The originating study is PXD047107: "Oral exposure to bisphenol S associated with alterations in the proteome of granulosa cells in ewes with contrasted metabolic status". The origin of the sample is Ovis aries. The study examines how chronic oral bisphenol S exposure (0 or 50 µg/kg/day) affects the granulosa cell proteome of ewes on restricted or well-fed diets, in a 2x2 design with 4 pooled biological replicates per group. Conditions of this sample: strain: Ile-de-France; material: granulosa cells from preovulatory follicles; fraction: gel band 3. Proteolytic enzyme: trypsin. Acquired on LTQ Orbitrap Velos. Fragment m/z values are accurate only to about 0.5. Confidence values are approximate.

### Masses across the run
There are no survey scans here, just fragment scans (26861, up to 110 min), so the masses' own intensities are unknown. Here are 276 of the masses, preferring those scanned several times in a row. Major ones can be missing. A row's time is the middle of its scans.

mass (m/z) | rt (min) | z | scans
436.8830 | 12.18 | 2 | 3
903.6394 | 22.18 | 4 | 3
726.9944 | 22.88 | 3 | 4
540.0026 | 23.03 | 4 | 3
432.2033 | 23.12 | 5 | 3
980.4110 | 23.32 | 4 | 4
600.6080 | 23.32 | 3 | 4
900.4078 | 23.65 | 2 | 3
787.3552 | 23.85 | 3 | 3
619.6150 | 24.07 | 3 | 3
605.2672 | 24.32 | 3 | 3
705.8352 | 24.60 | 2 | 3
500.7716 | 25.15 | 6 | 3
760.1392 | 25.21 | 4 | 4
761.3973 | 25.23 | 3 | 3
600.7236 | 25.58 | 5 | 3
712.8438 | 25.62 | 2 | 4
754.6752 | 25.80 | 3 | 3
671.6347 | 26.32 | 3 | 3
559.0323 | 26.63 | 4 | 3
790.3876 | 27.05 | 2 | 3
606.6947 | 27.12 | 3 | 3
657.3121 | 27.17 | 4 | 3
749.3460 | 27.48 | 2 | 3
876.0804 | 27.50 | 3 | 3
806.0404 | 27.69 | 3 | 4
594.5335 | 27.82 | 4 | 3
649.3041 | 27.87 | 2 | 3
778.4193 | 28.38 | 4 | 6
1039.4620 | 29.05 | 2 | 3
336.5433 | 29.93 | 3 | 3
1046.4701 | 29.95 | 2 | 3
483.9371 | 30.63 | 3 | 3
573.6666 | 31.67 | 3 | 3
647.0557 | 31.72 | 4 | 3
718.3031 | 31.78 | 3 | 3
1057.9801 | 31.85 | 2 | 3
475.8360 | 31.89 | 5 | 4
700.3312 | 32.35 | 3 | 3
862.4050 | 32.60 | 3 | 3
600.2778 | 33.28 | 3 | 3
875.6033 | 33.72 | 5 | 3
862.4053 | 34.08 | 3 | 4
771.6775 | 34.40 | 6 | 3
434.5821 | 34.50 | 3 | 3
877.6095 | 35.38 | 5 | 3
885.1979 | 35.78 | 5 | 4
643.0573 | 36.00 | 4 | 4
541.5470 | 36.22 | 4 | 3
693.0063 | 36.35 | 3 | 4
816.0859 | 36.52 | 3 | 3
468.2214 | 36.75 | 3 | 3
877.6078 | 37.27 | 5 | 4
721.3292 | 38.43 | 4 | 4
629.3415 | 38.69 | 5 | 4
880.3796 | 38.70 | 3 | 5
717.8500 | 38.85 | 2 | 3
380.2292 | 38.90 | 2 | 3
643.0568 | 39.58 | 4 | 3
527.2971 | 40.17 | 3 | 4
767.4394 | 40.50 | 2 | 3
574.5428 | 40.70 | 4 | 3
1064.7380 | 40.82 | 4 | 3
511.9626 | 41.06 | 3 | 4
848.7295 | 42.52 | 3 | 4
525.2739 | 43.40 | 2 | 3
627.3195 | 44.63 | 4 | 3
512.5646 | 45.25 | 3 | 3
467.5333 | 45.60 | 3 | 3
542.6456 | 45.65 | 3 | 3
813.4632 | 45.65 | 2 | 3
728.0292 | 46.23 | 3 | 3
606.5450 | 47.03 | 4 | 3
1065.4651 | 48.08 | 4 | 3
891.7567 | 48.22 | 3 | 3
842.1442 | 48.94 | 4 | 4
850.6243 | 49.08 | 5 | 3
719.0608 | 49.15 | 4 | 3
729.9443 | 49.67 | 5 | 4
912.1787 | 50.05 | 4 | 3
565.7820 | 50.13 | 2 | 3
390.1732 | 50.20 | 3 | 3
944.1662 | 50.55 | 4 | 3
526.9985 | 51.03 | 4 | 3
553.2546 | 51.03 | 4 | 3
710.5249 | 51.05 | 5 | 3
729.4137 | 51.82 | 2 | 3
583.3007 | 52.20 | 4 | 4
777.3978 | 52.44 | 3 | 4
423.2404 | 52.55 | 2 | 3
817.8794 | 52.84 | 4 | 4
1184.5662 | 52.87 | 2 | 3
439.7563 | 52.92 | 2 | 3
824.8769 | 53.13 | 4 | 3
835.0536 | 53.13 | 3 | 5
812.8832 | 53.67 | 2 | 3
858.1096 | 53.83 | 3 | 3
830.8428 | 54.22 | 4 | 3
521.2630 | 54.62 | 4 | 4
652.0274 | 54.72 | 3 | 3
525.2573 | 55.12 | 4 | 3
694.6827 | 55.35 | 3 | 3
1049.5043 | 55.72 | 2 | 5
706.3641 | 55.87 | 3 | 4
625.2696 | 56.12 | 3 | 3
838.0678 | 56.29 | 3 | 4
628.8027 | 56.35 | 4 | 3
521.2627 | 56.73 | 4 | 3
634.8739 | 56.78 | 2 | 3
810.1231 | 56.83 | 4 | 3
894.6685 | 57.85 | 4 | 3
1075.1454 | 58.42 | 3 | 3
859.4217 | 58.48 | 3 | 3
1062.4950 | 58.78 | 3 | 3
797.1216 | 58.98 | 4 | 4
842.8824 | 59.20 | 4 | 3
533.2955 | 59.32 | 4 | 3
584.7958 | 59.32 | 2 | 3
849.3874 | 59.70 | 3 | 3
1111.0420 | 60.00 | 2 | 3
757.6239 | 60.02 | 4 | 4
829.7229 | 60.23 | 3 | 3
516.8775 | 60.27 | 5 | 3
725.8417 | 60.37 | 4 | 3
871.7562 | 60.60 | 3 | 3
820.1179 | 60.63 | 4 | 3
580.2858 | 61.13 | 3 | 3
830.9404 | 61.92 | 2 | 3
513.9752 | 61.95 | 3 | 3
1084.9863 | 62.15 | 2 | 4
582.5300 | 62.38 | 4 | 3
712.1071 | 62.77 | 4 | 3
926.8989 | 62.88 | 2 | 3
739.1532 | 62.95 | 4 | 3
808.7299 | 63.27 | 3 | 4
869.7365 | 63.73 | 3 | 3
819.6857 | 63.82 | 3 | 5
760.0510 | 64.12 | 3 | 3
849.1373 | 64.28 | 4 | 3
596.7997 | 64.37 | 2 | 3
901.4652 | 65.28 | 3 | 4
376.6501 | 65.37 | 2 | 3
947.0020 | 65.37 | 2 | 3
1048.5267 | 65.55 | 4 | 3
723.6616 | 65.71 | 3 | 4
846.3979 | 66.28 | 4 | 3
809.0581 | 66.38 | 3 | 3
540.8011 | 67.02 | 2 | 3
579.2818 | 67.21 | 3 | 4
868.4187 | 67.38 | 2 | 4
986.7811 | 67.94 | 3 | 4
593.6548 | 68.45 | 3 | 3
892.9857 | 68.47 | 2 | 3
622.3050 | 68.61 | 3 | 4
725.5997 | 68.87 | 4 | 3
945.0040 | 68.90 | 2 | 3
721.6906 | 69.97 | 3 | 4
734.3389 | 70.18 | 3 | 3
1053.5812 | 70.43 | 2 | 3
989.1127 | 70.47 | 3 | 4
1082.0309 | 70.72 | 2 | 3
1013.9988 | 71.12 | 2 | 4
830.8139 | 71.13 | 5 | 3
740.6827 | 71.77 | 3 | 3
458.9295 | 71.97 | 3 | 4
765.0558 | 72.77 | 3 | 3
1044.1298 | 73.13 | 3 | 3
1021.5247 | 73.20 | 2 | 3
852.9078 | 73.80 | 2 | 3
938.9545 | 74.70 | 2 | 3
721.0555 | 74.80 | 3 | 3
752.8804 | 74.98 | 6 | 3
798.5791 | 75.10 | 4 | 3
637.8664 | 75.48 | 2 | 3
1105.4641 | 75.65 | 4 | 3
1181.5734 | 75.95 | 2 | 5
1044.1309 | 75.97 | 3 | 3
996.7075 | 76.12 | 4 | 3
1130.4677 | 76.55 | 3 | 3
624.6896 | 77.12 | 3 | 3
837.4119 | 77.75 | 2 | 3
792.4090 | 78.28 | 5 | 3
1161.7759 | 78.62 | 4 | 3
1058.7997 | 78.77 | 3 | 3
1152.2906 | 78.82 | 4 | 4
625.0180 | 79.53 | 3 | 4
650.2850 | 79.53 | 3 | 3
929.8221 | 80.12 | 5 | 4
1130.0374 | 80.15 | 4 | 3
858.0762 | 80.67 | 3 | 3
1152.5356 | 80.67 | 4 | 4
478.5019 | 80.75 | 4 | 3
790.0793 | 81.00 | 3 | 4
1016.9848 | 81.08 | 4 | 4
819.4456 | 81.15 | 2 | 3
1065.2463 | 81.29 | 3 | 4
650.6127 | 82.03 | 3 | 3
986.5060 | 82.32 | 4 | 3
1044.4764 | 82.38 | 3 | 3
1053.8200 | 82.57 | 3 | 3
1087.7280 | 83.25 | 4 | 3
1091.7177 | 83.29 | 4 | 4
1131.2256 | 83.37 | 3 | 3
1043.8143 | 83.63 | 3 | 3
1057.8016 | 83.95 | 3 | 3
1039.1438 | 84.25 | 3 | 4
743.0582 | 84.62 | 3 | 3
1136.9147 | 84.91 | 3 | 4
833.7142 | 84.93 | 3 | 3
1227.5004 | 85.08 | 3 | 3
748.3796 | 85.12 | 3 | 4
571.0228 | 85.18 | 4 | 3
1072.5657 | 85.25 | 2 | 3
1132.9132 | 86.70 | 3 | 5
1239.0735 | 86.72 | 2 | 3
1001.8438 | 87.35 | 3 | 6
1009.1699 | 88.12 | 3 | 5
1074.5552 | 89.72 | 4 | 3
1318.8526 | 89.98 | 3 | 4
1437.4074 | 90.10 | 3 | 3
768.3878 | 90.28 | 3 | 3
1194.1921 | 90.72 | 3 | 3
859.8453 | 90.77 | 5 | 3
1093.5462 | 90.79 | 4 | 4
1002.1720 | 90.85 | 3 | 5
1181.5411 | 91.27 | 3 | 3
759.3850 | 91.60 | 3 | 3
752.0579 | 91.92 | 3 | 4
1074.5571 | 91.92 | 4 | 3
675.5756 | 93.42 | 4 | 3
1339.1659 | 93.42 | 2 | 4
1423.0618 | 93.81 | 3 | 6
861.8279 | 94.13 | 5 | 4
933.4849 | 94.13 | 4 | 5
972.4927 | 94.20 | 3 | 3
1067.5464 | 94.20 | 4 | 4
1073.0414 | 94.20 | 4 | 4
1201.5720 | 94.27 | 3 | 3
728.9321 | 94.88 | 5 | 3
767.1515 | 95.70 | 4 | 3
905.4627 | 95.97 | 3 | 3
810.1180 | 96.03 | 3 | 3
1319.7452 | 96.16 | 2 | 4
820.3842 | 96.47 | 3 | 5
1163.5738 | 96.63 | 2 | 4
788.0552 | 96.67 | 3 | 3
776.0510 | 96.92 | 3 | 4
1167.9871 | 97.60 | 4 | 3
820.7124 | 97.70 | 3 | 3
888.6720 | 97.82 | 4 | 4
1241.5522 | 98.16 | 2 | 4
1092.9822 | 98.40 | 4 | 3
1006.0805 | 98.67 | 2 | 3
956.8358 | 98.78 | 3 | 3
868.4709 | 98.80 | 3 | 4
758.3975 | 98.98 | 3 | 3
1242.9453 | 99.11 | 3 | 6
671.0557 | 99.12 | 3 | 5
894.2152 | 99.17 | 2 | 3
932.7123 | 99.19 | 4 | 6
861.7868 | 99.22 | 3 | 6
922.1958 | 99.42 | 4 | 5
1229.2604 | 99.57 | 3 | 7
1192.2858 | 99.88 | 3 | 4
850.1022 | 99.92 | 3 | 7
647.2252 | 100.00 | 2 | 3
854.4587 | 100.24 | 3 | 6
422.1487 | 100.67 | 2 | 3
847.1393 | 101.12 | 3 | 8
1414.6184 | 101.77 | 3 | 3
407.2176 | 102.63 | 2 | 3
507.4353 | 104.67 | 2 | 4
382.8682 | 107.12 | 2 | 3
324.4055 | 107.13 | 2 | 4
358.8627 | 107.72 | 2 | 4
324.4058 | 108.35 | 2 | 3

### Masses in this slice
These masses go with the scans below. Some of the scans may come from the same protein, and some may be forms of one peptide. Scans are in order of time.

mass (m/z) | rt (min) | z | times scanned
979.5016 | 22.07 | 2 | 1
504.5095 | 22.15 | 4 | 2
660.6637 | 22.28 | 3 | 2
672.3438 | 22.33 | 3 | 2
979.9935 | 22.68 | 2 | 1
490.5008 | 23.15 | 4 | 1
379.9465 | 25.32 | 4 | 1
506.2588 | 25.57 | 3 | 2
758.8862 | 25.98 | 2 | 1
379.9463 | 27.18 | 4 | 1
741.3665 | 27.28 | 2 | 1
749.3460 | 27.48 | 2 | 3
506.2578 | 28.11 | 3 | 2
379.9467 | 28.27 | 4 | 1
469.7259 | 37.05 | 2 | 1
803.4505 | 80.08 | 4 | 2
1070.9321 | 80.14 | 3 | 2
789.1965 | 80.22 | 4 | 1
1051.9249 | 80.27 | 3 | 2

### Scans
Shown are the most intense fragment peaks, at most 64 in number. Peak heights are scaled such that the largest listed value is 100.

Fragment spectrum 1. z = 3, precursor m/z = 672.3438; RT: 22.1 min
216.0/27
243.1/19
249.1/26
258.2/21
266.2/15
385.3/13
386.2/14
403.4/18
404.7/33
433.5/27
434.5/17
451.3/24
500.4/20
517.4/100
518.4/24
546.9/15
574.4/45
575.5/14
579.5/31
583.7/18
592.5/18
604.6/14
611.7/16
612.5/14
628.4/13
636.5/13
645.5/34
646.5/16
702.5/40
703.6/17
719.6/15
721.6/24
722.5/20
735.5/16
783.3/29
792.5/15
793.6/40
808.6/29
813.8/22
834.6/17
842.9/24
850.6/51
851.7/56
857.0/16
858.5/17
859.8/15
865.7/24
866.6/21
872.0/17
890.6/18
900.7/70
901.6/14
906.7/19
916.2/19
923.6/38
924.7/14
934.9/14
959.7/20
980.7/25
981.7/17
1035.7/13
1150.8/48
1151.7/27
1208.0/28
Labelled peaks: y(3) +QQK = 403.4, y(4) +N = 517.4, y(5) +K = 645.5, y(6) +Y = 808.6, y(7) +D = 923.6, y(9) 2+ +LE = 583.7, y(12) 2+ +K[+57.0215]VD = 783.3, y(13) 2+ +H = 851.7, y(14) 2+ +E = 916.2, b(4) = 451.3, b(5) +K[+57.0215] = 636.5, b(6) +V = 735.5, b(7) +D = 850.6, b(9) 2+ +LE = 546.9, b(10) 2+ +D = 604.6, y(5)-NH3 = 628.4, y(4)-NH3 or b(12) 3+ = 500.4, y(4) isotope = 518.4, y(5) isotope = 646.5, y(7) isotope = 924.7
Top hit: ALEHK[+57.0215]VDLEDYKNQQK
Confidence: very weak, 20%
Other possibilities: ALEHKVDLEDYK[+57.0215]NQQK [very weak, 15%]; ALEHKVDLE[+57.0215]DYKNQQK [very weak, 15%]; ALEHKVDLED[+57.0215]YKNQQK [very weak, 10%]
These differ only in where the modification sits.

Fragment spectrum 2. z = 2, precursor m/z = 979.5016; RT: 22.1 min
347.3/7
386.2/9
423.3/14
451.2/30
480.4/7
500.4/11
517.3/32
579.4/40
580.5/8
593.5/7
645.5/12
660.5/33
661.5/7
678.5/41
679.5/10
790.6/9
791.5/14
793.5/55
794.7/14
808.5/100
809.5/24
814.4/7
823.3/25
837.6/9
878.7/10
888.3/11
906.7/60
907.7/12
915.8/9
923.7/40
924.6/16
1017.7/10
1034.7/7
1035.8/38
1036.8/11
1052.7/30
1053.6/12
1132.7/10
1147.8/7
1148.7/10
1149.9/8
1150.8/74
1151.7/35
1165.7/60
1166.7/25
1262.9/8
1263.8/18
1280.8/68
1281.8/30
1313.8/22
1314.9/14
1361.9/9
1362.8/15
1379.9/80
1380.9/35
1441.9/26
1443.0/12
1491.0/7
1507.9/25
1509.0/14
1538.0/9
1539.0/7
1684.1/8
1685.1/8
Labelled peaks: y(4) = 517.3, y(5) +K = 645.5, y(6) +Y = 808.5, y(7) +D = 923.7, y(8) +E = 1052.7, y(9) +L = 1165.7, y(10) +D = 1280.8, y(11) +V = 1379.9, y(12) +K = 1507.9, y(13) 2+ +H = 823.3, b(4) = 451.2, b(5) +K = 579.4, b(6) +V = 678.5, b(7) +D = 793.5, b(8) +L = 906.7, b(9) +E = 1035.8, b(10) +D = 1150.8, b(11) +Y = 1313.8, b(12) +K = 1441.9, b(14) +NQ = 1684.1, y(4)-NH3 = 500.4, y(6)-H2O = 790.6, y(6)-NH3 = 791.5, y(8)-H2O = 1034.7, y(9)-H2O = 1147.8, y(9)-NH3 = 1148.7, y(10)-H2O = 1262.9, y(10)-NH3 = 1263.8, y(11)-NH3 = 1362.8, y(12)-NH3 = 1491.0, b(6)-H2O = 660.5, b(9)-H2O = 1017.7, b(10)-H2O = 1132.7, a(4) = 423.3, y(14)-H2O 2+ or a(8) = 878.7, b(5) isotope = 580.5, b(6) isotope = 679.5, b(7) isotope = 794.7, y(6) isotope = 809.5, b(8) isotope = 907.7, y(7) isotope = 924.6, b(9) isotope = 1036.8, y(8) isotope = 1053.6, b(10) isotope = 1151.7, y(9) isotope = 1166.7, y(10) isotope = 1281.8, b(11) isotope = 1314.9, y(11) isotope = 1380.9, b(12) isotope = 1443.0, y(12) isotope = 1509.0, b(14) isotope = 1685.1
Top hit: ALEHKVDLEDYKNQQK
Confidence: very strong, 99%

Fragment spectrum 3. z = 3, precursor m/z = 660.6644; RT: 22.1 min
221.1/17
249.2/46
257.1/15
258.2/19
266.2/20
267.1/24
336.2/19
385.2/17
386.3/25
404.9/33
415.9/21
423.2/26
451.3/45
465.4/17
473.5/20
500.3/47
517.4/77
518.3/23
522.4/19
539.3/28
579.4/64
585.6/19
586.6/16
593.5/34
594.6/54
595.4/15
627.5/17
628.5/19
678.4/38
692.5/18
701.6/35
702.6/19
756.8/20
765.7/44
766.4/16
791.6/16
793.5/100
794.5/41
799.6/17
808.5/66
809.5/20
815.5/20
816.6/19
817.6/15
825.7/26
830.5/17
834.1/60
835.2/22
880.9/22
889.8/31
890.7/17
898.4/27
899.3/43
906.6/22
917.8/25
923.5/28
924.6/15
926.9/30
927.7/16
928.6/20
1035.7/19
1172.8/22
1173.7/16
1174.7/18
Relative to scan 2, this peptide measures about 21.98 Da heavier. Shared peaks include that scan's b(4), b(5), b(6), b(7), b(8), y(4) and y(6). Moved by the same mass, divided by the ion's charge: that scan's b(10) to 1172.8, y(13) 2+ to 834.1.
Labelled peaks: y(4) = 517.4, y(6) +YK = 808.5, y(6) 2+ = 404.9, y(7) 2+ +D[+21.9819] = 473.5, y(9) 2+ +LE = 594.6, y(11) 2+ +VD = 701.6, y(12) 2+ +K = 765.7, y(13) 2+ +H = 834.1, y(14) 2+ +E = 898.4, b(4) = 451.3, b(5) +K = 579.4, b(6) +V = 678.4, b(7) +D = 793.5, b(8) +L = 906.6, b(10) +ED[+21.9819] = 1172.8, b(15) 2+ = 917.8, y(2)-NH3 = 258.2, y(3)-H2O = 385.2, y(3)-NH3 = 386.3, y(4)-NH3 = 500.3, y(5)-H2O = 627.5, y(11)-H2O 2+ = 692.5, b(7) isotope = 794.5, y(6) isotope = 809.5, b(10) isotope = 1173.7
Top hit: ALEHKVDLEDYKNQQK with a sodium ion in place of a proton (+21.982 Da) (unlocalised)
Confidence: strong, 90%

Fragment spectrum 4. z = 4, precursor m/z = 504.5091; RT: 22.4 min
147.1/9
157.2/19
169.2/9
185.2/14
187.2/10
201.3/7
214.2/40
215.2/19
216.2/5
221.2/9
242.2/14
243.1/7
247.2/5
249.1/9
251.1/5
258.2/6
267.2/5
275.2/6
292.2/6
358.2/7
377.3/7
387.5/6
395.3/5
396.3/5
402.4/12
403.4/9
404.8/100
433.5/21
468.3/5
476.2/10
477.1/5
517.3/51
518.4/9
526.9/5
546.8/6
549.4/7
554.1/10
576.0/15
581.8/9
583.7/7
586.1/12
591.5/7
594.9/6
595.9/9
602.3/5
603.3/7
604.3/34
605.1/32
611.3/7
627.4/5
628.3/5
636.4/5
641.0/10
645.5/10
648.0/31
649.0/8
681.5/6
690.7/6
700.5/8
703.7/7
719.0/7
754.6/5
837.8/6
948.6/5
Labelled peaks: y(1) +K = 147.1, y(2) +Q = 275.2, y(4) +NQ = 517.3, y(5) +K = 645.5, y(6) 2+ +Y = 404.8, y(8) 2+ +ED = 526.9, y(10) 2+ +DL = 641.0, b(2) +AL = 185.2, b(5) +EHK[+57.0215] = 636.4, b(9) 2+ = 546.8, b(10) 2+ +D = 604.3, y(2)-NH3 = 258.2, y(5)-H2O = 627.4, a(2) = 157.2, y(4) isotope = 518.4
Top hit: ALEHK[+57.0215]VDLEDYKNQQK
Confidence: very weak, 25%
Other possibilities: ALEH[+57.0215]KVDLEDYKNQQK [very weak, 20%]; [+57.0215]-ALEHKVDLEDYKNQQK [very weak, 20%]; ALE[+57.0215]HKVDLEDYKNQQK [very weak, 5%]
These differ only in where the modification sits.

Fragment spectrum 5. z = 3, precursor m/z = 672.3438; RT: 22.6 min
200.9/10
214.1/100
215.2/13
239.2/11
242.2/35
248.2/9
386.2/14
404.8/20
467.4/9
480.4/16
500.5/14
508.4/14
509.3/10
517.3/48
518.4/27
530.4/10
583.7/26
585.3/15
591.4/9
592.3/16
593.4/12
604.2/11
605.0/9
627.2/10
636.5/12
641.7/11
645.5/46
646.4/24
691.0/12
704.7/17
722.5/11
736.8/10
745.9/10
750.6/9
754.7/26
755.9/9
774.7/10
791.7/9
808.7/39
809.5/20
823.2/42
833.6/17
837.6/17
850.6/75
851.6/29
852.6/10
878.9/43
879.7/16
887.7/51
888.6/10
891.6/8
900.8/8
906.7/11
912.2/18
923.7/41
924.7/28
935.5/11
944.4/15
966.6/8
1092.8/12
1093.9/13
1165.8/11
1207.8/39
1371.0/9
Compared with scan 2, the neutral mass is about 57.02 Da heavier. Shared peaks include that scan's y(4), y(5), y(6), y(7), y(9) and y(13) 2+. Shifted by that mass: that scan's b(4) to 508.4, b(5) to 636.5, b(7) to 850.6, b(9) to 1092.8, b(10) to 1207.8.
Labelled peaks: y(4) = 517.3, y(5) +K = 645.5, y(6) +Y = 808.7, y(7) +D = 923.7, y(9) +LE = 1165.8, y(9) 2+ = 583.7, y(12) 2+ +KVD = 754.7, y(13) 2+ +H = 823.2, y(14) 2+ +E = 887.7, y(14) 3+ = 592.3, y(15) 2+ +L = 944.4, b(2) +[+57.0215]-AL = 242.2, b(4) +EH = 508.4, b(5) +K = 636.5, b(7) +VD = 850.6, b(9) +LE = 1092.8, b(10) +D = 1207.8, b(11) +Y = 1371.0, y(7)-NH3 = 906.7, b(7)-NH3 = 833.6, a(2) = 214.1, a(4) = 480.4, y(4)-NH3 or b(12) 3+ = 500.5, y(5) isotope = 646.4, y(6) isotope = 809.5, b(7) isotope = 851.6, y(7) isotope = 924.7
Top hit: [+57.0215]-ALEHKVDLEDYKNQQK
Confidence: strong, 85%

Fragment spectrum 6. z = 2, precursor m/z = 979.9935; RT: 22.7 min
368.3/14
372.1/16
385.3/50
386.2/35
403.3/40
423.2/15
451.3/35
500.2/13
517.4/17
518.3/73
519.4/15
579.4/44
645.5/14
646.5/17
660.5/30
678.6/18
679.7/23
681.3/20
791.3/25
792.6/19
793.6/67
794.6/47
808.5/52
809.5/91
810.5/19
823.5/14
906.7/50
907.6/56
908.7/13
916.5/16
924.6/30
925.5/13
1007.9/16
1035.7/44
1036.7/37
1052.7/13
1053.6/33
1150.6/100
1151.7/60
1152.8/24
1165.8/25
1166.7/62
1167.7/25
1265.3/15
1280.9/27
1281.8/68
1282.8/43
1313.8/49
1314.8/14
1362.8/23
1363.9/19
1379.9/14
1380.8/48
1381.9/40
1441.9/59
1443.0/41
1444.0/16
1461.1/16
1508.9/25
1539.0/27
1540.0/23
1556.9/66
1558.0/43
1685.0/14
Compared with scan 2, this peptide measures about 0.98 Da heavier. Shared peaks include that scan's b(6), b(7), b(8), b(9), b(10), b(11), b(12) and y(13) 2+.
Labelled peaks: y(3) +QQK = 403.3, y(4) +N[+0.9840] = 518.3, y(5) +K = 646.5, y(6) +Y = 809.5, y(7) +D = 924.6, y(8) +E = 1053.6, y(9) +L = 1166.7, y(10) +D = 1281.8, y(11) +V = 1380.8, y(12) +K = 1508.9, y(13) 2+ +H = 823.5, b(4) = 451.3, b(5) +K = 579.4, b(6) +V = 678.6, b(7) +D = 793.6, b(8) +L = 906.7, b(9) +E = 1035.7, b(10) +D = 1150.6, b(11) +Y = 1313.8, b(12) +K = 1441.9, b(13) +N[+0.9840] = 1556.9, b(14) +Q = 1685.0, y(3)-H2O = 385.3, y(6)-NH3 = 792.6, y(11)-H2O = 1362.8, b(6)-H2O = 660.5, b(13)-H2O = 1539.0, y(4) isotope = 519.4, y(6) isotope = 810.5, y(7) isotope = 925.5, b(10) isotope = 1151.7, y(9) isotope = 1167.7, y(10) isotope = 1282.8, b(11) isotope = 1314.8, y(11)-H2O isotope = 1363.9, y(11) isotope = 1381.9, b(12) isotope = 1443.0, b(13)-H2O isotope = 1540.0, b(13) isotope = 1558.0
Top hit: ALEHKVDLEDYKN[+0.9840]QQK
Confidence: strong, 90%

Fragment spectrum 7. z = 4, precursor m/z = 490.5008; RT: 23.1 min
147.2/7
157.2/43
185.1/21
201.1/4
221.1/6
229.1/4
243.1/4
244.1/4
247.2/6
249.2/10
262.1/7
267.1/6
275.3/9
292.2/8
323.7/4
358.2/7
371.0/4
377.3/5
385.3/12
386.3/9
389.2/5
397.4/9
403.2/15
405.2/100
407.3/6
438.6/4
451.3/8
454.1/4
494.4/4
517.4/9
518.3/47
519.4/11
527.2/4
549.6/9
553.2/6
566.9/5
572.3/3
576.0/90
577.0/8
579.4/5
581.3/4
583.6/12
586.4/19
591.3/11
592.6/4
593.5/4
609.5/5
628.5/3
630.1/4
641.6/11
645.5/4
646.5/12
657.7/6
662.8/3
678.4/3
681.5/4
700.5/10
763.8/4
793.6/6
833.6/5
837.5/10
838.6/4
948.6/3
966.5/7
Same neutral mass as scan 6, at another charge and at about the same time. The peaks in common include scan 6's b(4), b(5), b(6), b(7), y(3), y(4) and y(5).
Labelled peaks: y(1) +K = 147.2, y(2) +Q = 275.3, y(3) +Q = 403.2, y(4) +N[+0.9840] = 518.3, y(5) +K = 646.5, y(6) 2+ +Y = 405.2, y(9) 2+ +LED = 583.6, y(10) 2+ +D = 641.6, y(13) 3+ +HKV = 549.6, b(2) +AL = 185.1, b(4) +EH = 451.3, b(5) +K = 579.4, b(6) +V = 678.4, b(7) +D = 793.6, b(7) 2+ = 397.4, b(10) 2+ +LED = 576.0, y(3)-H2O = 385.3, a(2) = 157.2, y(4) isotope = 519.4
Top hit: ALEHKVDLEDYKN[+0.9840]QQK
Confidence: strong, 90%

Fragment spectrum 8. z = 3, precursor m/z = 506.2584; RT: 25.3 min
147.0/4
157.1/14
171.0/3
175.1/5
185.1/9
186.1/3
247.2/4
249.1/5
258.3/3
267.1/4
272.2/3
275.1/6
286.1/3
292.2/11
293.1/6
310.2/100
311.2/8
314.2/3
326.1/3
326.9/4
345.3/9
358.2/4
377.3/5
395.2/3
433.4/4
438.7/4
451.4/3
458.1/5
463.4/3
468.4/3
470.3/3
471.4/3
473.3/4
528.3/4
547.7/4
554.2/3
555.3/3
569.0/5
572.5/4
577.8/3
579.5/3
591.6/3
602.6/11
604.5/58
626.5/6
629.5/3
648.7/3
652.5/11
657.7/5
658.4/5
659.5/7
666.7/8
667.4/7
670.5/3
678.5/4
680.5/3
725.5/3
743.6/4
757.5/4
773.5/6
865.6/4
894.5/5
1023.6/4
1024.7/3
Against scan 2, the neutral mass is about 441.24 Da lighter. The peaks in common include scan 2's b(4) and b(6). Shifted by that mass, divided by the ion's charge: that scan's y(13) 2+ to 602.6 (y(9) 2+ here).
Labelled peaks: y(1) +K = 147.0, y(2) +Y = 310.2, y(4) +ED = 554.2, y(5) +L = 667.4, y(9) 2+ = 602.6, b(2) +AL = 185.1, b(3) +E = 314.2, b(4) +H = 451.4, b(6) +KV = 678.5, b(10) 2+ = 604.5, y(2)-H2O = 292.2, a(2) = 157.1
Top hit: ALEHKVD[+57.0215]LEDYK
Confidence: moderate, 65%
Other possibilities: ALEHK[+57.0215]VDLEDYK [very weak, 20%]
These differ only in where the modification sits.

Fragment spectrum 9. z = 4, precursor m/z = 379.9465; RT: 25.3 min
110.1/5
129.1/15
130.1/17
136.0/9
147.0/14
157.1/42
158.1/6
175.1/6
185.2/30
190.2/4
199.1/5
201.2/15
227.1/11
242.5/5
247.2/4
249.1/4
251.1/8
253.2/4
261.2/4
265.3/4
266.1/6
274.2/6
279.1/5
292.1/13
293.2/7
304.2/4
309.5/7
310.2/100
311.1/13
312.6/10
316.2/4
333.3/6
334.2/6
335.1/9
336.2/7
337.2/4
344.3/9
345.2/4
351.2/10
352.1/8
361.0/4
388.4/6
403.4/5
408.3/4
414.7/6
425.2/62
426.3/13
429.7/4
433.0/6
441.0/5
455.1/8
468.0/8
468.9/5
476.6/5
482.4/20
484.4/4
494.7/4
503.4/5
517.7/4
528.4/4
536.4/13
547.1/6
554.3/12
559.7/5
Labelled peaks: -
Top hit: no peptide assigned

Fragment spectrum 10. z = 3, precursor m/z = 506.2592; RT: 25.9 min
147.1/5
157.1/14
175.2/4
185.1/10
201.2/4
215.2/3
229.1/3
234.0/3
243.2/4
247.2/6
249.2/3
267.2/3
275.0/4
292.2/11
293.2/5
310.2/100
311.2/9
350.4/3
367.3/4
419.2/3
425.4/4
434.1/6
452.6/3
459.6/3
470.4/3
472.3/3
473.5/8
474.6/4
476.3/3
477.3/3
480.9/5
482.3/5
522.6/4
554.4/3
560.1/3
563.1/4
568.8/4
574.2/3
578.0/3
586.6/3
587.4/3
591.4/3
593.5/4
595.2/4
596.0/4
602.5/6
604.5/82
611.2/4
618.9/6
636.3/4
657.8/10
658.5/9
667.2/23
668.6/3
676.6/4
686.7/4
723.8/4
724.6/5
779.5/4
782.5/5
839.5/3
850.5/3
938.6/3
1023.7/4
Labelled peaks: y(1) +K = 147.1, y(2) +Y = 310.2, y(6) = 782.5, y(9) 2+ +HK[+57.0215]V = 602.5, b(2) +AL = 185.1, b(5) +EHK[+57.0215] = 636.3, b(7) +VD = 850.5, b(10) 2+ +LED = 604.5, y(2)-H2O = 292.2, y(10)-H2O 2+ = 657.8, a(2) = 157.1, y(10) 2+ or y(5) = 667.2
Top hit: ALEHK[+57.0215]VDLEDYK
Confidence: weak, 40%
Other possibilities: ALEH[+57.0215]KVDLEDYK [very weak, 15%]; ALEHKVDLED[+57.0215]YK [very weak, 5%]
These differ only in where the modification sits.

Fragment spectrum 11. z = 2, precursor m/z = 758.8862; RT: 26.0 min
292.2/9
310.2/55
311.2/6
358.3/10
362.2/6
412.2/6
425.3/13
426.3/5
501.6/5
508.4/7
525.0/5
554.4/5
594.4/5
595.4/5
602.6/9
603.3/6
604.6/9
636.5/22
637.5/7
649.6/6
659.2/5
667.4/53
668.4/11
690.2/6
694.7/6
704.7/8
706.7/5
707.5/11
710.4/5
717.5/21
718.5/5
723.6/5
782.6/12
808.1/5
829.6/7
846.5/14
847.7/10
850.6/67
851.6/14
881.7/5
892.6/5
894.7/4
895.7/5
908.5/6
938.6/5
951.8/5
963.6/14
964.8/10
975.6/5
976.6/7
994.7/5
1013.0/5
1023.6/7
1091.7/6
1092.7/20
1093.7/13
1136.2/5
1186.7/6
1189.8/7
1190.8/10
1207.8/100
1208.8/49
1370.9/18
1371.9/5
Labelled peaks: y(2) +YK = 310.2, y(3) +D = 425.3, y(4) +E = 554.4, y(5) +L = 667.4, y(6) +D = 782.6, y(7) +V = 881.7, b(4) = 508.4, b(5) +K = 636.5, b(7) +VD = 850.6, b(8) +L = 963.6, b(9) +E = 1092.7, b(10) +D = 1207.8, b(10) 2+ = 604.6, y(2)-H2O = 292.2, b(6)-H2O = 717.5, b(10)-H2O = 1189.8, b(10)-NH3 = 1190.8, a(6) = 707.5, b(11) or y(11)-H2O = 1370.9, y(3) isotope = 426.3, b(5) isotope = 637.5, y(5) isotope = 668.4, b(7) isotope = 851.6, b(8) isotope = 964.8, b(9) isotope = 1093.7, b(10) isotope = 1208.8
Top hit: [+57.0215]-ALEHKVDLEDYK
Confidence: weak, 45%
Other possibilities: ALEH[+57.0215]KVDLEDYK [very weak, 20%]; ALEHK[+57.0215]VDLEDYK [very weak, 5%]
These differ only in where the modification sits.

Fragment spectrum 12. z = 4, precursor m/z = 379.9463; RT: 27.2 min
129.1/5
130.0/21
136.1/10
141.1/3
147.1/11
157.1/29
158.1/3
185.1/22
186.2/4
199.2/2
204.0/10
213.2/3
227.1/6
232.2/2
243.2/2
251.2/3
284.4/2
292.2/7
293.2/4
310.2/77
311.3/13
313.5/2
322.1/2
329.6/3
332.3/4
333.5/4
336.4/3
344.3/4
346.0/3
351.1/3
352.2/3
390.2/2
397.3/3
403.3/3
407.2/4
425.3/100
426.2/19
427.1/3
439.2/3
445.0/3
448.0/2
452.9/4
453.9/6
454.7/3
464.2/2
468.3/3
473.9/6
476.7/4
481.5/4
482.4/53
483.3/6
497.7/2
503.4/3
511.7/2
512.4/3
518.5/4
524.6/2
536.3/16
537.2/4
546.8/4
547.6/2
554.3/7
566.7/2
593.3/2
Labelled peaks: -
Top hit: unknown

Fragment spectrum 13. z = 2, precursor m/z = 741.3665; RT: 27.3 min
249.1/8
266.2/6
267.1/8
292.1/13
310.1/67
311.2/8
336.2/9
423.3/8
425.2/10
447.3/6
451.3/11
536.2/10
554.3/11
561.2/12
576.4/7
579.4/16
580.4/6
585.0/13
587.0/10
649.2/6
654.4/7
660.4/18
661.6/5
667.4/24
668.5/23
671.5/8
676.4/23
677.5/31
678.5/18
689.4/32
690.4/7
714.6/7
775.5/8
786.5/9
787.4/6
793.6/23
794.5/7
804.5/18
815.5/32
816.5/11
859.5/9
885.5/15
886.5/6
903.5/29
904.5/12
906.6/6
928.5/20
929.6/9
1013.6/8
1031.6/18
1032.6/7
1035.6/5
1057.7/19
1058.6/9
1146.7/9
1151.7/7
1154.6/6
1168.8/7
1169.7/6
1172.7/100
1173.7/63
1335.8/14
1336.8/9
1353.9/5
Relative to scan 3, this peptide measures about 498.25 Da lighter. The peaks in common include scan 3's b(4), b(5) and b(10). Moved by the same mass, divided by the ion's charge: scan 3's y(6) to 310.1 (y(2) here), y(13) 2+ to 585.0 (y(9) 2+ here).
Labelled peaks: y(2) +YK = 310.1, y(3) +D = 425.2, y(4) +E = 554.3, y(5) +L = 667.4, y(6) +D[+21.9819] = 804.5, y(7) +V = 903.5, y(8) +K = 1031.6, y(9) +H = 1168.8, y(9) 2+ = 585.0, b(4) = 451.3, b(5) +K = 579.4, b(7) +VD[+21.9819] = 815.5, b(8) +L = 928.5, b(9) +E = 1057.7, b(10) +D = 1172.7, b(10) 2+ = 587.0, b(11) +Y = 1335.8, y(4)-H2O = 536.2, y(6)-H2O = 786.5, y(7)-H2O = 885.5, y(8)-H2O = 1013.6, y(9)-NH3 = 1151.7, b(6)-H2O = 660.4, b(10)-H2O = 1154.6, a(4) = 423.3, b(5) isotope = 580.4, b(7) isotope = 816.5, y(7) isotope = 904.5, b(8) isotope = 929.6, y(8) isotope = 1032.6, b(9) isotope = 1058.6, y(9) isotope = 1169.7, b(10) isotope = 1173.7, b(11) isotope = 1336.8
Top hit: ALEHKVDLEDYK plus a sodium ion in place of a proton (+21.982 Da), site not determined
Confidence: strong, 90%

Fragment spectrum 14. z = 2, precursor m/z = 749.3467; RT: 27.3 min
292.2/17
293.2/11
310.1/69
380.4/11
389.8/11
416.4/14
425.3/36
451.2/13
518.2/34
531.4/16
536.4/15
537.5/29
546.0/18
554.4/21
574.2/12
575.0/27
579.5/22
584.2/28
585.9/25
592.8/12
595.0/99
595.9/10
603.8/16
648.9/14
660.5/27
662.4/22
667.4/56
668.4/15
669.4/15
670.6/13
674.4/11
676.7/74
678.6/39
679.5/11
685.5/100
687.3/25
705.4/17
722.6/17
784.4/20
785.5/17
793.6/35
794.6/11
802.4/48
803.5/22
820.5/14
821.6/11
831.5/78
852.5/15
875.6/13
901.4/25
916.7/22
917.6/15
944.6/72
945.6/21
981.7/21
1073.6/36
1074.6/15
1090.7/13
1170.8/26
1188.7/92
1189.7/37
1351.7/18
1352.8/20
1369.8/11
Compared with scan 13, this peptide measures about 15.96 Da heavier. The peaks in common include scan 13's b(4), b(5), y(2), y(3), y(4) and y(5). Moved by the same mass, divided by the ion's charge: that scan's b(7) to 831.5, b(8) to 944.6, b(9) to 1073.6, b(10) to 1188.7, b(10) 2+ to 595.0.
Labelled peaks: y(2) +YK = 310.1, y(3) +D = 425.3, y(4) +E = 554.4, y(5) +L = 667.4, y(6) +D[+37.9469] = 820.5, y(9) 2+ +HKV = 592.8, b(4) = 451.2, b(5) +K = 579.5, b(6) +V = 678.6, b(7) +D[+37.9469] = 831.5, b(8) +L = 944.6, b(9) +E = 1073.6, b(10) +D = 1188.7, b(10) 2+ = 595.0, b(11) +Y = 1351.7, b(11) 2+ = 676.7, y(2)-H2O = 292.2, y(4)-H2O = 536.4, y(7)-H2O = 901.4, b(6)-H2O = 660.5, b(10)-H2O = 1170.8, y(5) isotope = 668.4, b(6) isotope = 679.5, b(8) isotope = 945.6, b(9) isotope = 1074.6, b(10) isotope = 1189.7
Top hit: ALEHKVDLEDYK, carrying a calcium ion in place of two protons (+37.947 Da) at an undetermined site
Confidence: strong, 90%

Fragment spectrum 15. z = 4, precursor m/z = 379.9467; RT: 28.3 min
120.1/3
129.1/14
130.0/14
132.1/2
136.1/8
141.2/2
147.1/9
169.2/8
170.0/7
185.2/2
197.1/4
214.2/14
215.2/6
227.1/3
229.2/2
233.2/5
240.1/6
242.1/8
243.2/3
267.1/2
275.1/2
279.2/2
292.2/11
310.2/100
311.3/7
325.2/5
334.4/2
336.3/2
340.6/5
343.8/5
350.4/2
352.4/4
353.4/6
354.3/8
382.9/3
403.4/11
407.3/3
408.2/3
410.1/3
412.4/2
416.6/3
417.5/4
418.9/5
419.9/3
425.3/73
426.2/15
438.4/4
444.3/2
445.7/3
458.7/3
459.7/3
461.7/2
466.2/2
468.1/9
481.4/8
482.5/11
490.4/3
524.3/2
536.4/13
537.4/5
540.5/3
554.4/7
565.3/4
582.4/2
Labelled peaks: y(1) +K = 147.1, y(2) +Y = 310.2, y(3) +D = 425.3, b(1) +[+57.0215]-A = 129.1, b(2) +L = 242.1, b(8) 2+ = 482.5, b(10) 3+ +ED = 403.4, y(2)-H2O = 292.2, a(2) = 214.2, imm(Y) = 136.1, y(3) isotope = 426.2
Top hit: [+57.0215]-ALEHKVDLEDYK
Confidence: very weak, 30%
Other possibilities: ALEHK[+57.0215]VDLEDYK [very weak, 15%]; ALEH[+57.0215]KVDLEDYK [very weak, 15%]; ALEHKVD[+57.0215]LEDYK [very weak, 5%]
These differ only in where the modification sits.

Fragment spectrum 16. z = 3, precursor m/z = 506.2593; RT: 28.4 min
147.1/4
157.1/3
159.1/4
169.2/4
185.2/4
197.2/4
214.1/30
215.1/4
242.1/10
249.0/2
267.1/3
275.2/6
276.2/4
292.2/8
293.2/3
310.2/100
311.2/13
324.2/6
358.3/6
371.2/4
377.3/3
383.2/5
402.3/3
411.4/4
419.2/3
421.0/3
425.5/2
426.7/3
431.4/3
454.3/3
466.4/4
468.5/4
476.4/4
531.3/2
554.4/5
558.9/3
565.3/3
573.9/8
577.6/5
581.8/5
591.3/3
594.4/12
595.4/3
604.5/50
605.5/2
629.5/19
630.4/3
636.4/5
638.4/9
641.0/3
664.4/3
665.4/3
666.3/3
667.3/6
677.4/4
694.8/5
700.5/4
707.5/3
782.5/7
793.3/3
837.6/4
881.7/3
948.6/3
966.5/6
Compared with scan 14, the neutral mass is about 19.08 Da heavier. Shared peaks include scan 14's y(2) and y(5). Moved by the same mass, divided by the ion's charge: that scan's b(10) 2+ to 604.5.
Labelled peaks: y(1) +K = 147.1, y(2) +Y = 310.2, y(5) +LED = 667.3, y(6) +D = 782.5, y(9) 2+ +HKV = 573.9, y(10) 2+ +E = 638.4, b(2) +[+57.0215]-AL = 242.1, b(3) +E = 371.2, b(5) +HK = 636.4, b(10) 2+ = 604.5, y(2)-H2O = 292.2, y(10)-H2O 2+ = 629.5, a(2) = 214.1
Top hit: [+57.0215]-ALEHKVDLEDYK
Confidence: strong, 85%

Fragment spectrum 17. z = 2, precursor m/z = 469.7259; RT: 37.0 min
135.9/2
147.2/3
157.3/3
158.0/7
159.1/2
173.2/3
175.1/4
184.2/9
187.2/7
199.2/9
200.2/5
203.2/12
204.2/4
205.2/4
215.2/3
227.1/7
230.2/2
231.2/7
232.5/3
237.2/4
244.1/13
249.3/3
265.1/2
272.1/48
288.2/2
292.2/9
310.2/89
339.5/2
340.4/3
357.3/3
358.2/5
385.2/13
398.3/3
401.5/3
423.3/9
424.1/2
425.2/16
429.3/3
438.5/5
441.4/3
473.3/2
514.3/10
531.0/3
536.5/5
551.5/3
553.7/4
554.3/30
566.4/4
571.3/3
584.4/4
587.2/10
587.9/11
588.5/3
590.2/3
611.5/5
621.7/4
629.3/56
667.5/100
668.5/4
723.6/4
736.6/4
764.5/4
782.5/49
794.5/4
Relative to scan 16, the neutral mass is about 578.32 Da lighter. Recurring here: scan 16's y(1), y(2), y(5) and y(6).
Labelled peaks: y(1) +K = 147.2, y(2) +Y = 310.2, y(3) +D = 425.2, y(4) +E = 554.3, y(5) +L = 667.5, y(6) +D = 782.5, b(2) +[+57.0215]-VD = 272.1, b(3) +L = 385.2, b(4) +E = 514.3, b(5) +D = 629.3, y(2)-H2O = 292.2, a(2) = 244.1, a(3) = 357.3, y(5) isotope = 668.5
Top hit: [+57.0215]-VDLEDYK
Confidence: strong, 90%

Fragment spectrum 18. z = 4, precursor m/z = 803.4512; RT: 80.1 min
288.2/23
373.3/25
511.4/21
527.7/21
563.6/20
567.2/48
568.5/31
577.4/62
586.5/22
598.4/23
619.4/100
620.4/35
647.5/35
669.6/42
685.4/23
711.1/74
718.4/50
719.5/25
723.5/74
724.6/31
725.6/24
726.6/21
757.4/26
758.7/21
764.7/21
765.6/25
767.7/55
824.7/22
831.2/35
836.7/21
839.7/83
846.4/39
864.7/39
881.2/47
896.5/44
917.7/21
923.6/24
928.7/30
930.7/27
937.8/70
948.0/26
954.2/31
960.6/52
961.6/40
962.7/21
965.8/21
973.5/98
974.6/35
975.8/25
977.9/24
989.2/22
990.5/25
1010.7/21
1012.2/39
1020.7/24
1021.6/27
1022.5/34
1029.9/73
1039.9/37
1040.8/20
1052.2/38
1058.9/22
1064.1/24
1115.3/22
Labelled peaks: y(3) +LIK = 373.3, y(7) = 864.7, y(8) +T = 965.8, y(13) 2+ = 767.7, y(15) 2+ +NL = 881.2, y(16) 2+ +I = 937.8, y(17) 2+ +A = 973.5, y(18) 2+ +I = 1029.9, y(25) 3+ = 990.5, b(8) 2+ = 527.7, b(9) 2+ +V = 577.4, b(11) 2+ +IA = 669.6, b(14) 2+ +INL = 839.7, b(15) 2+ +L = 896.5, b(26) 3+ = 1022.5, y(16)-H2O 2+ = 928.7, y(12) 2+ or b(18) 3+ = 711.1
Top hit: NQQK[+57.0215]QLEQVIAINLLPSRDTQYLSLIK
Confidence: very weak, 35%
Other possibilities: [+57.0215]-NQQKQLEQVIAINLLPSRDTQYLSLIK [very weak, 30%]; NQQKQLE[+57.0215]QVIAINLLPSRDTQYLSLIK [very weak, 10%]
These differ only in where the modification sits.

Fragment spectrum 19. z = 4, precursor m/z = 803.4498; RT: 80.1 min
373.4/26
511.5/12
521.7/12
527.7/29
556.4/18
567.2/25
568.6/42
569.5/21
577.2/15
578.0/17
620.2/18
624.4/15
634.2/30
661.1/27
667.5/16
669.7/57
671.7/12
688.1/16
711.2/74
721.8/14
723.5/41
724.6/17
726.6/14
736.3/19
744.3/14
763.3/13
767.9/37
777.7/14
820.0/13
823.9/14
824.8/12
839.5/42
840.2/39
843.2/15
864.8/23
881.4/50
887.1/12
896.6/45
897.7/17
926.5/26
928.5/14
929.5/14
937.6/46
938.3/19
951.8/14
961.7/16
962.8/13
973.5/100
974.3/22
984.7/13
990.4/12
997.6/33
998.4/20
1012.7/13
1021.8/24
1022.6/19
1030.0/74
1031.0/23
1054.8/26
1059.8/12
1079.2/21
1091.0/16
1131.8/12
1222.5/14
Labelled peaks: y(3) +LIK = 373.4, y(7) = 864.8, y(13) 2+ = 767.9, y(15) 2+ +NL = 881.4, y(16) 2+ +I = 937.6, y(17) 2+ +A = 973.5, y(18) 2+ +I = 1030.0, y(19) 2+ +V = 1079.2, b(4) = 556.4, b(7) +QLE = 926.5, b(8) +Q = 1054.8, b(10) 2+ +VI = 634.2, b(11) 2+ +A = 669.7, b(14) 2+ +INL = 839.5, y(12) 2+ or b(18) 3+ = 711.2
Top hit: NQQK[+57.0215]QLEQVIAINLLPSRDTQYLSLIK
Confidence: weak, 40%
Other possibilities: [+57.0215]-NQQKQLEQVIAINLLPSRDTQYLSLIK [very weak, 20%]; NQQKQLE[+57.0215]QVIAINLLPSRDTQYLSLIK [very weak, 10%]
These differ only in where the modification sits.

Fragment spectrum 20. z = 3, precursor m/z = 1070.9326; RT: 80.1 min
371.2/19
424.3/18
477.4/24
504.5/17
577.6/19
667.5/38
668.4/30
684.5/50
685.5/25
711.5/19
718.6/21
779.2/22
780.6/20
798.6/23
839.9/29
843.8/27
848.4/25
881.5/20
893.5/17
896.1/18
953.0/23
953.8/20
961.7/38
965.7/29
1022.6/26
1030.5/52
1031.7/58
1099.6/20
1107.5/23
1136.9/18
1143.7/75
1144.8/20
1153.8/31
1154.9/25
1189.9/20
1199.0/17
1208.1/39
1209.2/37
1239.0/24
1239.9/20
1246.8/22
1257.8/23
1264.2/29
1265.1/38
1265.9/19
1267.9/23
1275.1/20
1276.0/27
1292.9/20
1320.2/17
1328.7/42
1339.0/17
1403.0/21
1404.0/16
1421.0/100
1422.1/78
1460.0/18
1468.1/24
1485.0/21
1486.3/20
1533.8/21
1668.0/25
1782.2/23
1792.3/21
Labelled peaks: y(8) = 965.7, y(12) = 1421.0, y(15) 2+ +NLL = 881.5, y(21) 2+ = 1208.1, y(22) 2+ +L = 1264.2, y(23) 2+ +Q = 1328.7, y(25) 2+ +QK[+57.0215] = 1485.0, b(3) +NQQ = 371.2, b(5) +K[+57.0215]Q = 684.5, b(9) = 1153.8, b(9) 2+ = 577.6, b(14) 2+ = 839.9, b(15) 2+ +L = 896.1, b(26) 3+ = 1022.6, y(6)-H2O = 718.6, y(21)-H2O 2+ = 1199.0, b(5)-NH3 = 667.5, b(6)-NH3 = 780.6, b(5) isotope = 685.5, b(9) isotope = 1154.9, y(12) isotope = 1422.1
Top hit: NQQK[+57.0215]QLEQVIAINLLPSRDTQYLSLIK
Confidence: very weak, 30%
Other possibilities: [+57.0215]-NQQKQLEQVIAINLLPSRDTQYLSLIK [very weak, 5%]
These differ only in where the modification sits.

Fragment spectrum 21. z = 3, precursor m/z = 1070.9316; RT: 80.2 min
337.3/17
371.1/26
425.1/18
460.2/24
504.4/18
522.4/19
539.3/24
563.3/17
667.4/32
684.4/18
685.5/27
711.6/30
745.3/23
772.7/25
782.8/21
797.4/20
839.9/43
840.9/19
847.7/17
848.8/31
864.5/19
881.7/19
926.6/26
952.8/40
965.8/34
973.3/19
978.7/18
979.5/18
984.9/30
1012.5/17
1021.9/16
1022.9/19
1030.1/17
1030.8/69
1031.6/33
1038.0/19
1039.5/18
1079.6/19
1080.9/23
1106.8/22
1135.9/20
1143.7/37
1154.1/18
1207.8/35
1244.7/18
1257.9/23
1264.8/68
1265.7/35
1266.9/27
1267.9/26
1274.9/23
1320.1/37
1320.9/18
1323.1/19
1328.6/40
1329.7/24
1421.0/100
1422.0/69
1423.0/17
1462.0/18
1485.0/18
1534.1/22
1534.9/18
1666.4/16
Labelled peaks: y(4) = 460.2, y(7) +QYL = 864.5, y(8) +T = 965.8, y(9) +D = 1080.9, y(13) = 1534.1, y(17) 2+ = 973.3, y(19) 2+ +VI = 1079.6, y(21) 2+ +EQ = 1207.8, y(23) 2+ +QL = 1328.6, y(25) 2+ +QK[+57.0215] = 1485.0, b(3) +NQQ = 371.1, b(5) +K[+57.0215]Q = 684.4, b(6) +L = 797.4, b(7) +E = 926.6, b(10) +QVI = 1266.9, b(14) 2+ = 839.9, b(22) 2+ = 1320.1, b(25) 3+ +LSL = 984.9, y(7)-NH3 = 847.7, b(4)-NH3 = 539.3, b(5)-NH3 = 667.4, y(12) or y(24) 2+ = 1421.0, b(10) isotope = 1267.9, y(13) isotope = 1534.9
Top hit: NQQK[+57.0215]QLEQVIAINLLPSRDTQYLSLIK
Confidence: weak, 55%
Other possibilities: [+57.0215]-NQQKQLEQVIAINLLPSRDTQYLSLIK [very weak, 35%]
These differ only in where the modification sits.

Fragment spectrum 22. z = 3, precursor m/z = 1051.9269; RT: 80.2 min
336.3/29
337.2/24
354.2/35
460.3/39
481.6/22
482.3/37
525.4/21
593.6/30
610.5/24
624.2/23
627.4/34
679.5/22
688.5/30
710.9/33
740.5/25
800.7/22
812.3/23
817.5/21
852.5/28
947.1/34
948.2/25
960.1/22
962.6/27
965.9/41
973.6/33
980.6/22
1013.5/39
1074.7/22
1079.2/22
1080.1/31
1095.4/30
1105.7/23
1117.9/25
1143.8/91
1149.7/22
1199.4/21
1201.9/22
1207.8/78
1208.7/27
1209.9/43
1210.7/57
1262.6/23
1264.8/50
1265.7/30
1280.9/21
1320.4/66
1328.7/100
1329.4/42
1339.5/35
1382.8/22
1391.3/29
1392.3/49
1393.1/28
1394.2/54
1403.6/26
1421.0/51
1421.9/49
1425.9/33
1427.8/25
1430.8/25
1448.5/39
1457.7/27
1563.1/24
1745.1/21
Labelled peaks: y(4) = 460.3, y(12) = 1421.0, y(19) 2+ = 1079.2, y(21) 2+ +EQ = 1207.8, y(23) 2+ +QL = 1328.7, y(24) 2+ +K = 1392.3, b(5) = 627.4, b(6) +L = 740.5, b(11) = 1280.9, b(19) 2+ = 1095.4, b(24) 2+ = 1391.3, b(4)-H2O = 481.6, b(5)-NH3 = 610.5, b(7)-NH3 = 852.5, b(8)-NH3 = 980.6, y(8) or b(25) 3+ = 965.9, b(10) or b(21) 2+ = 1209.9, y(12) isotope = 1421.9
Top hit: NQQKQLEQVIAINLLPSRDTQYLSLIK
Confidence: very strong, 99%

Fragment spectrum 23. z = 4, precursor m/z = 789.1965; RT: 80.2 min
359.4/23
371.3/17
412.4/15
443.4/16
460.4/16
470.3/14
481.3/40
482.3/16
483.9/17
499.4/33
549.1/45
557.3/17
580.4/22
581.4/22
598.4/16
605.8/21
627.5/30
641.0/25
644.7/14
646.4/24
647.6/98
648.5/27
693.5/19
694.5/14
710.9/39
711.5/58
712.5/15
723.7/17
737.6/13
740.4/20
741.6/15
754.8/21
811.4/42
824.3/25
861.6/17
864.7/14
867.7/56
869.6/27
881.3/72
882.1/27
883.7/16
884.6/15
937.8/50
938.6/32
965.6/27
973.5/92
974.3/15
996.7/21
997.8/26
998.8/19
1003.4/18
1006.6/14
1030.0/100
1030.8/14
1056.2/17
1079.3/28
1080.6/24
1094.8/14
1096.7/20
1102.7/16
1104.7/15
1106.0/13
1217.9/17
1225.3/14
The same neutral mass as scan 22, in a different charge state and at about the same time. Shared peaks include scan 22's b(5), b(6), y(4) and y(19) 2+.
Labelled peaks: y(4) = 460.4, y(7) +QYL = 864.7, y(8) +T = 965.6, y(9) +D = 1080.6, y(12) 2+ +PSR = 710.9, y(14) 2+ +LL = 824.3, y(15) 2+ +N = 881.3, y(16) 2+ +I = 937.8, y(17) 2+ +A = 973.5, y(18) 2+ +I = 1030.0, y(19) 2+ +V = 1079.3, b(3) +NQQ = 371.3, b(4) +K = 499.4, b(5) +Q = 627.5, b(6) +L = 740.4, b(7) +E = 869.6, b(9) +QV = 1096.7, b(9) 2+ = 549.1, b(11) 2+ +IA = 641.0, b(13) 2+ +IN = 754.8, b(14) 2+ +L = 811.4, b(15) 2+ +L = 867.7, b(4)-H2O = 481.3, b(4)-H2O isotope = 482.3
Top hit: NQQKQLEQVIAINLLPSRDTQYLSLIK
Confidence: very strong, 99%

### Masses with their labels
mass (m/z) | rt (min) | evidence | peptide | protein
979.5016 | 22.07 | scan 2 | ALEHKVDLEDYKNQQK | FGA
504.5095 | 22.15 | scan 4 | ALEHK[+57.0215]VDLEDYKNQQK (only a guess) | FGA, if the peptide is right
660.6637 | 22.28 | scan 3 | ALEHKVDLEDYKNQQK plus a sodium ion in place of a proton (+21.982 Da), site not determined | FGA
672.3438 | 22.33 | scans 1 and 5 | [+57.0215]-ALEHKVDLEDYKNQQK | FGA
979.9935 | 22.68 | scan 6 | ALEHKVDLEDYKN[+0.9840]QQK | FGA
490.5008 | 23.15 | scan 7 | ALEHKVDLEDYKN[+0.9840]QQK | FGA
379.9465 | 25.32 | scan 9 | unknown | -
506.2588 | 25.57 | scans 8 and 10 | ALEHKVD[+57.0215]LEDYK (site uncertain) | FGA
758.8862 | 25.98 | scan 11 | [+57.0215]-ALEHKVDLEDYK (only a guess) | FGA, if the peptide is right
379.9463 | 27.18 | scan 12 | unknown | -
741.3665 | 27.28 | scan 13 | ALEHKVDLEDYK + a sodium ion in place of a proton (+21.982 Da) (site open) | FGA
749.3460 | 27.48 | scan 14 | ALEHKVDLEDYK, carrying a calcium ion in place of two protons (+37.947 Da) at an undetermined site | FGA
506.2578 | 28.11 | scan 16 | [+57.0215]-ALEHKVDLEDYK | FGA
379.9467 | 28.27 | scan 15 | [+57.0215]-ALEHKVDLEDYK (only a guess) | FGA, if the peptide is right
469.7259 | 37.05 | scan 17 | [+57.0215]-VDLEDYK | FGA
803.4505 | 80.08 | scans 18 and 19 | NQQK[+57.0215]QLEQVIAINLLPSRDTQYLSLIK (only a guess) | FGA, if the peptide is right
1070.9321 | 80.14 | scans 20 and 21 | NQQK[+57.0215]QLEQVIAINLLPSRDTQYLSLIK (site uncertain) | FGA
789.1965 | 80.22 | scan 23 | NQQKQLEQVIAINLLPSRDTQYLSLIK | FGA
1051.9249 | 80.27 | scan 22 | NQQKQLEQVIAINLLPSRDTQYLSLIK | FGA

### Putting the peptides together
- Scans 2, 3, 5, 6, 7, 8, 13, 14, 16, 17, 21, 22 and 23: 4 peptides of Fibrinogen alpha chain (FGA, A0AC11E6W8). These scans cover residues 216-254 of its 864 residues. Scans 1, 4, 10, 11, 15, 18, 19 and 20 may belong here too.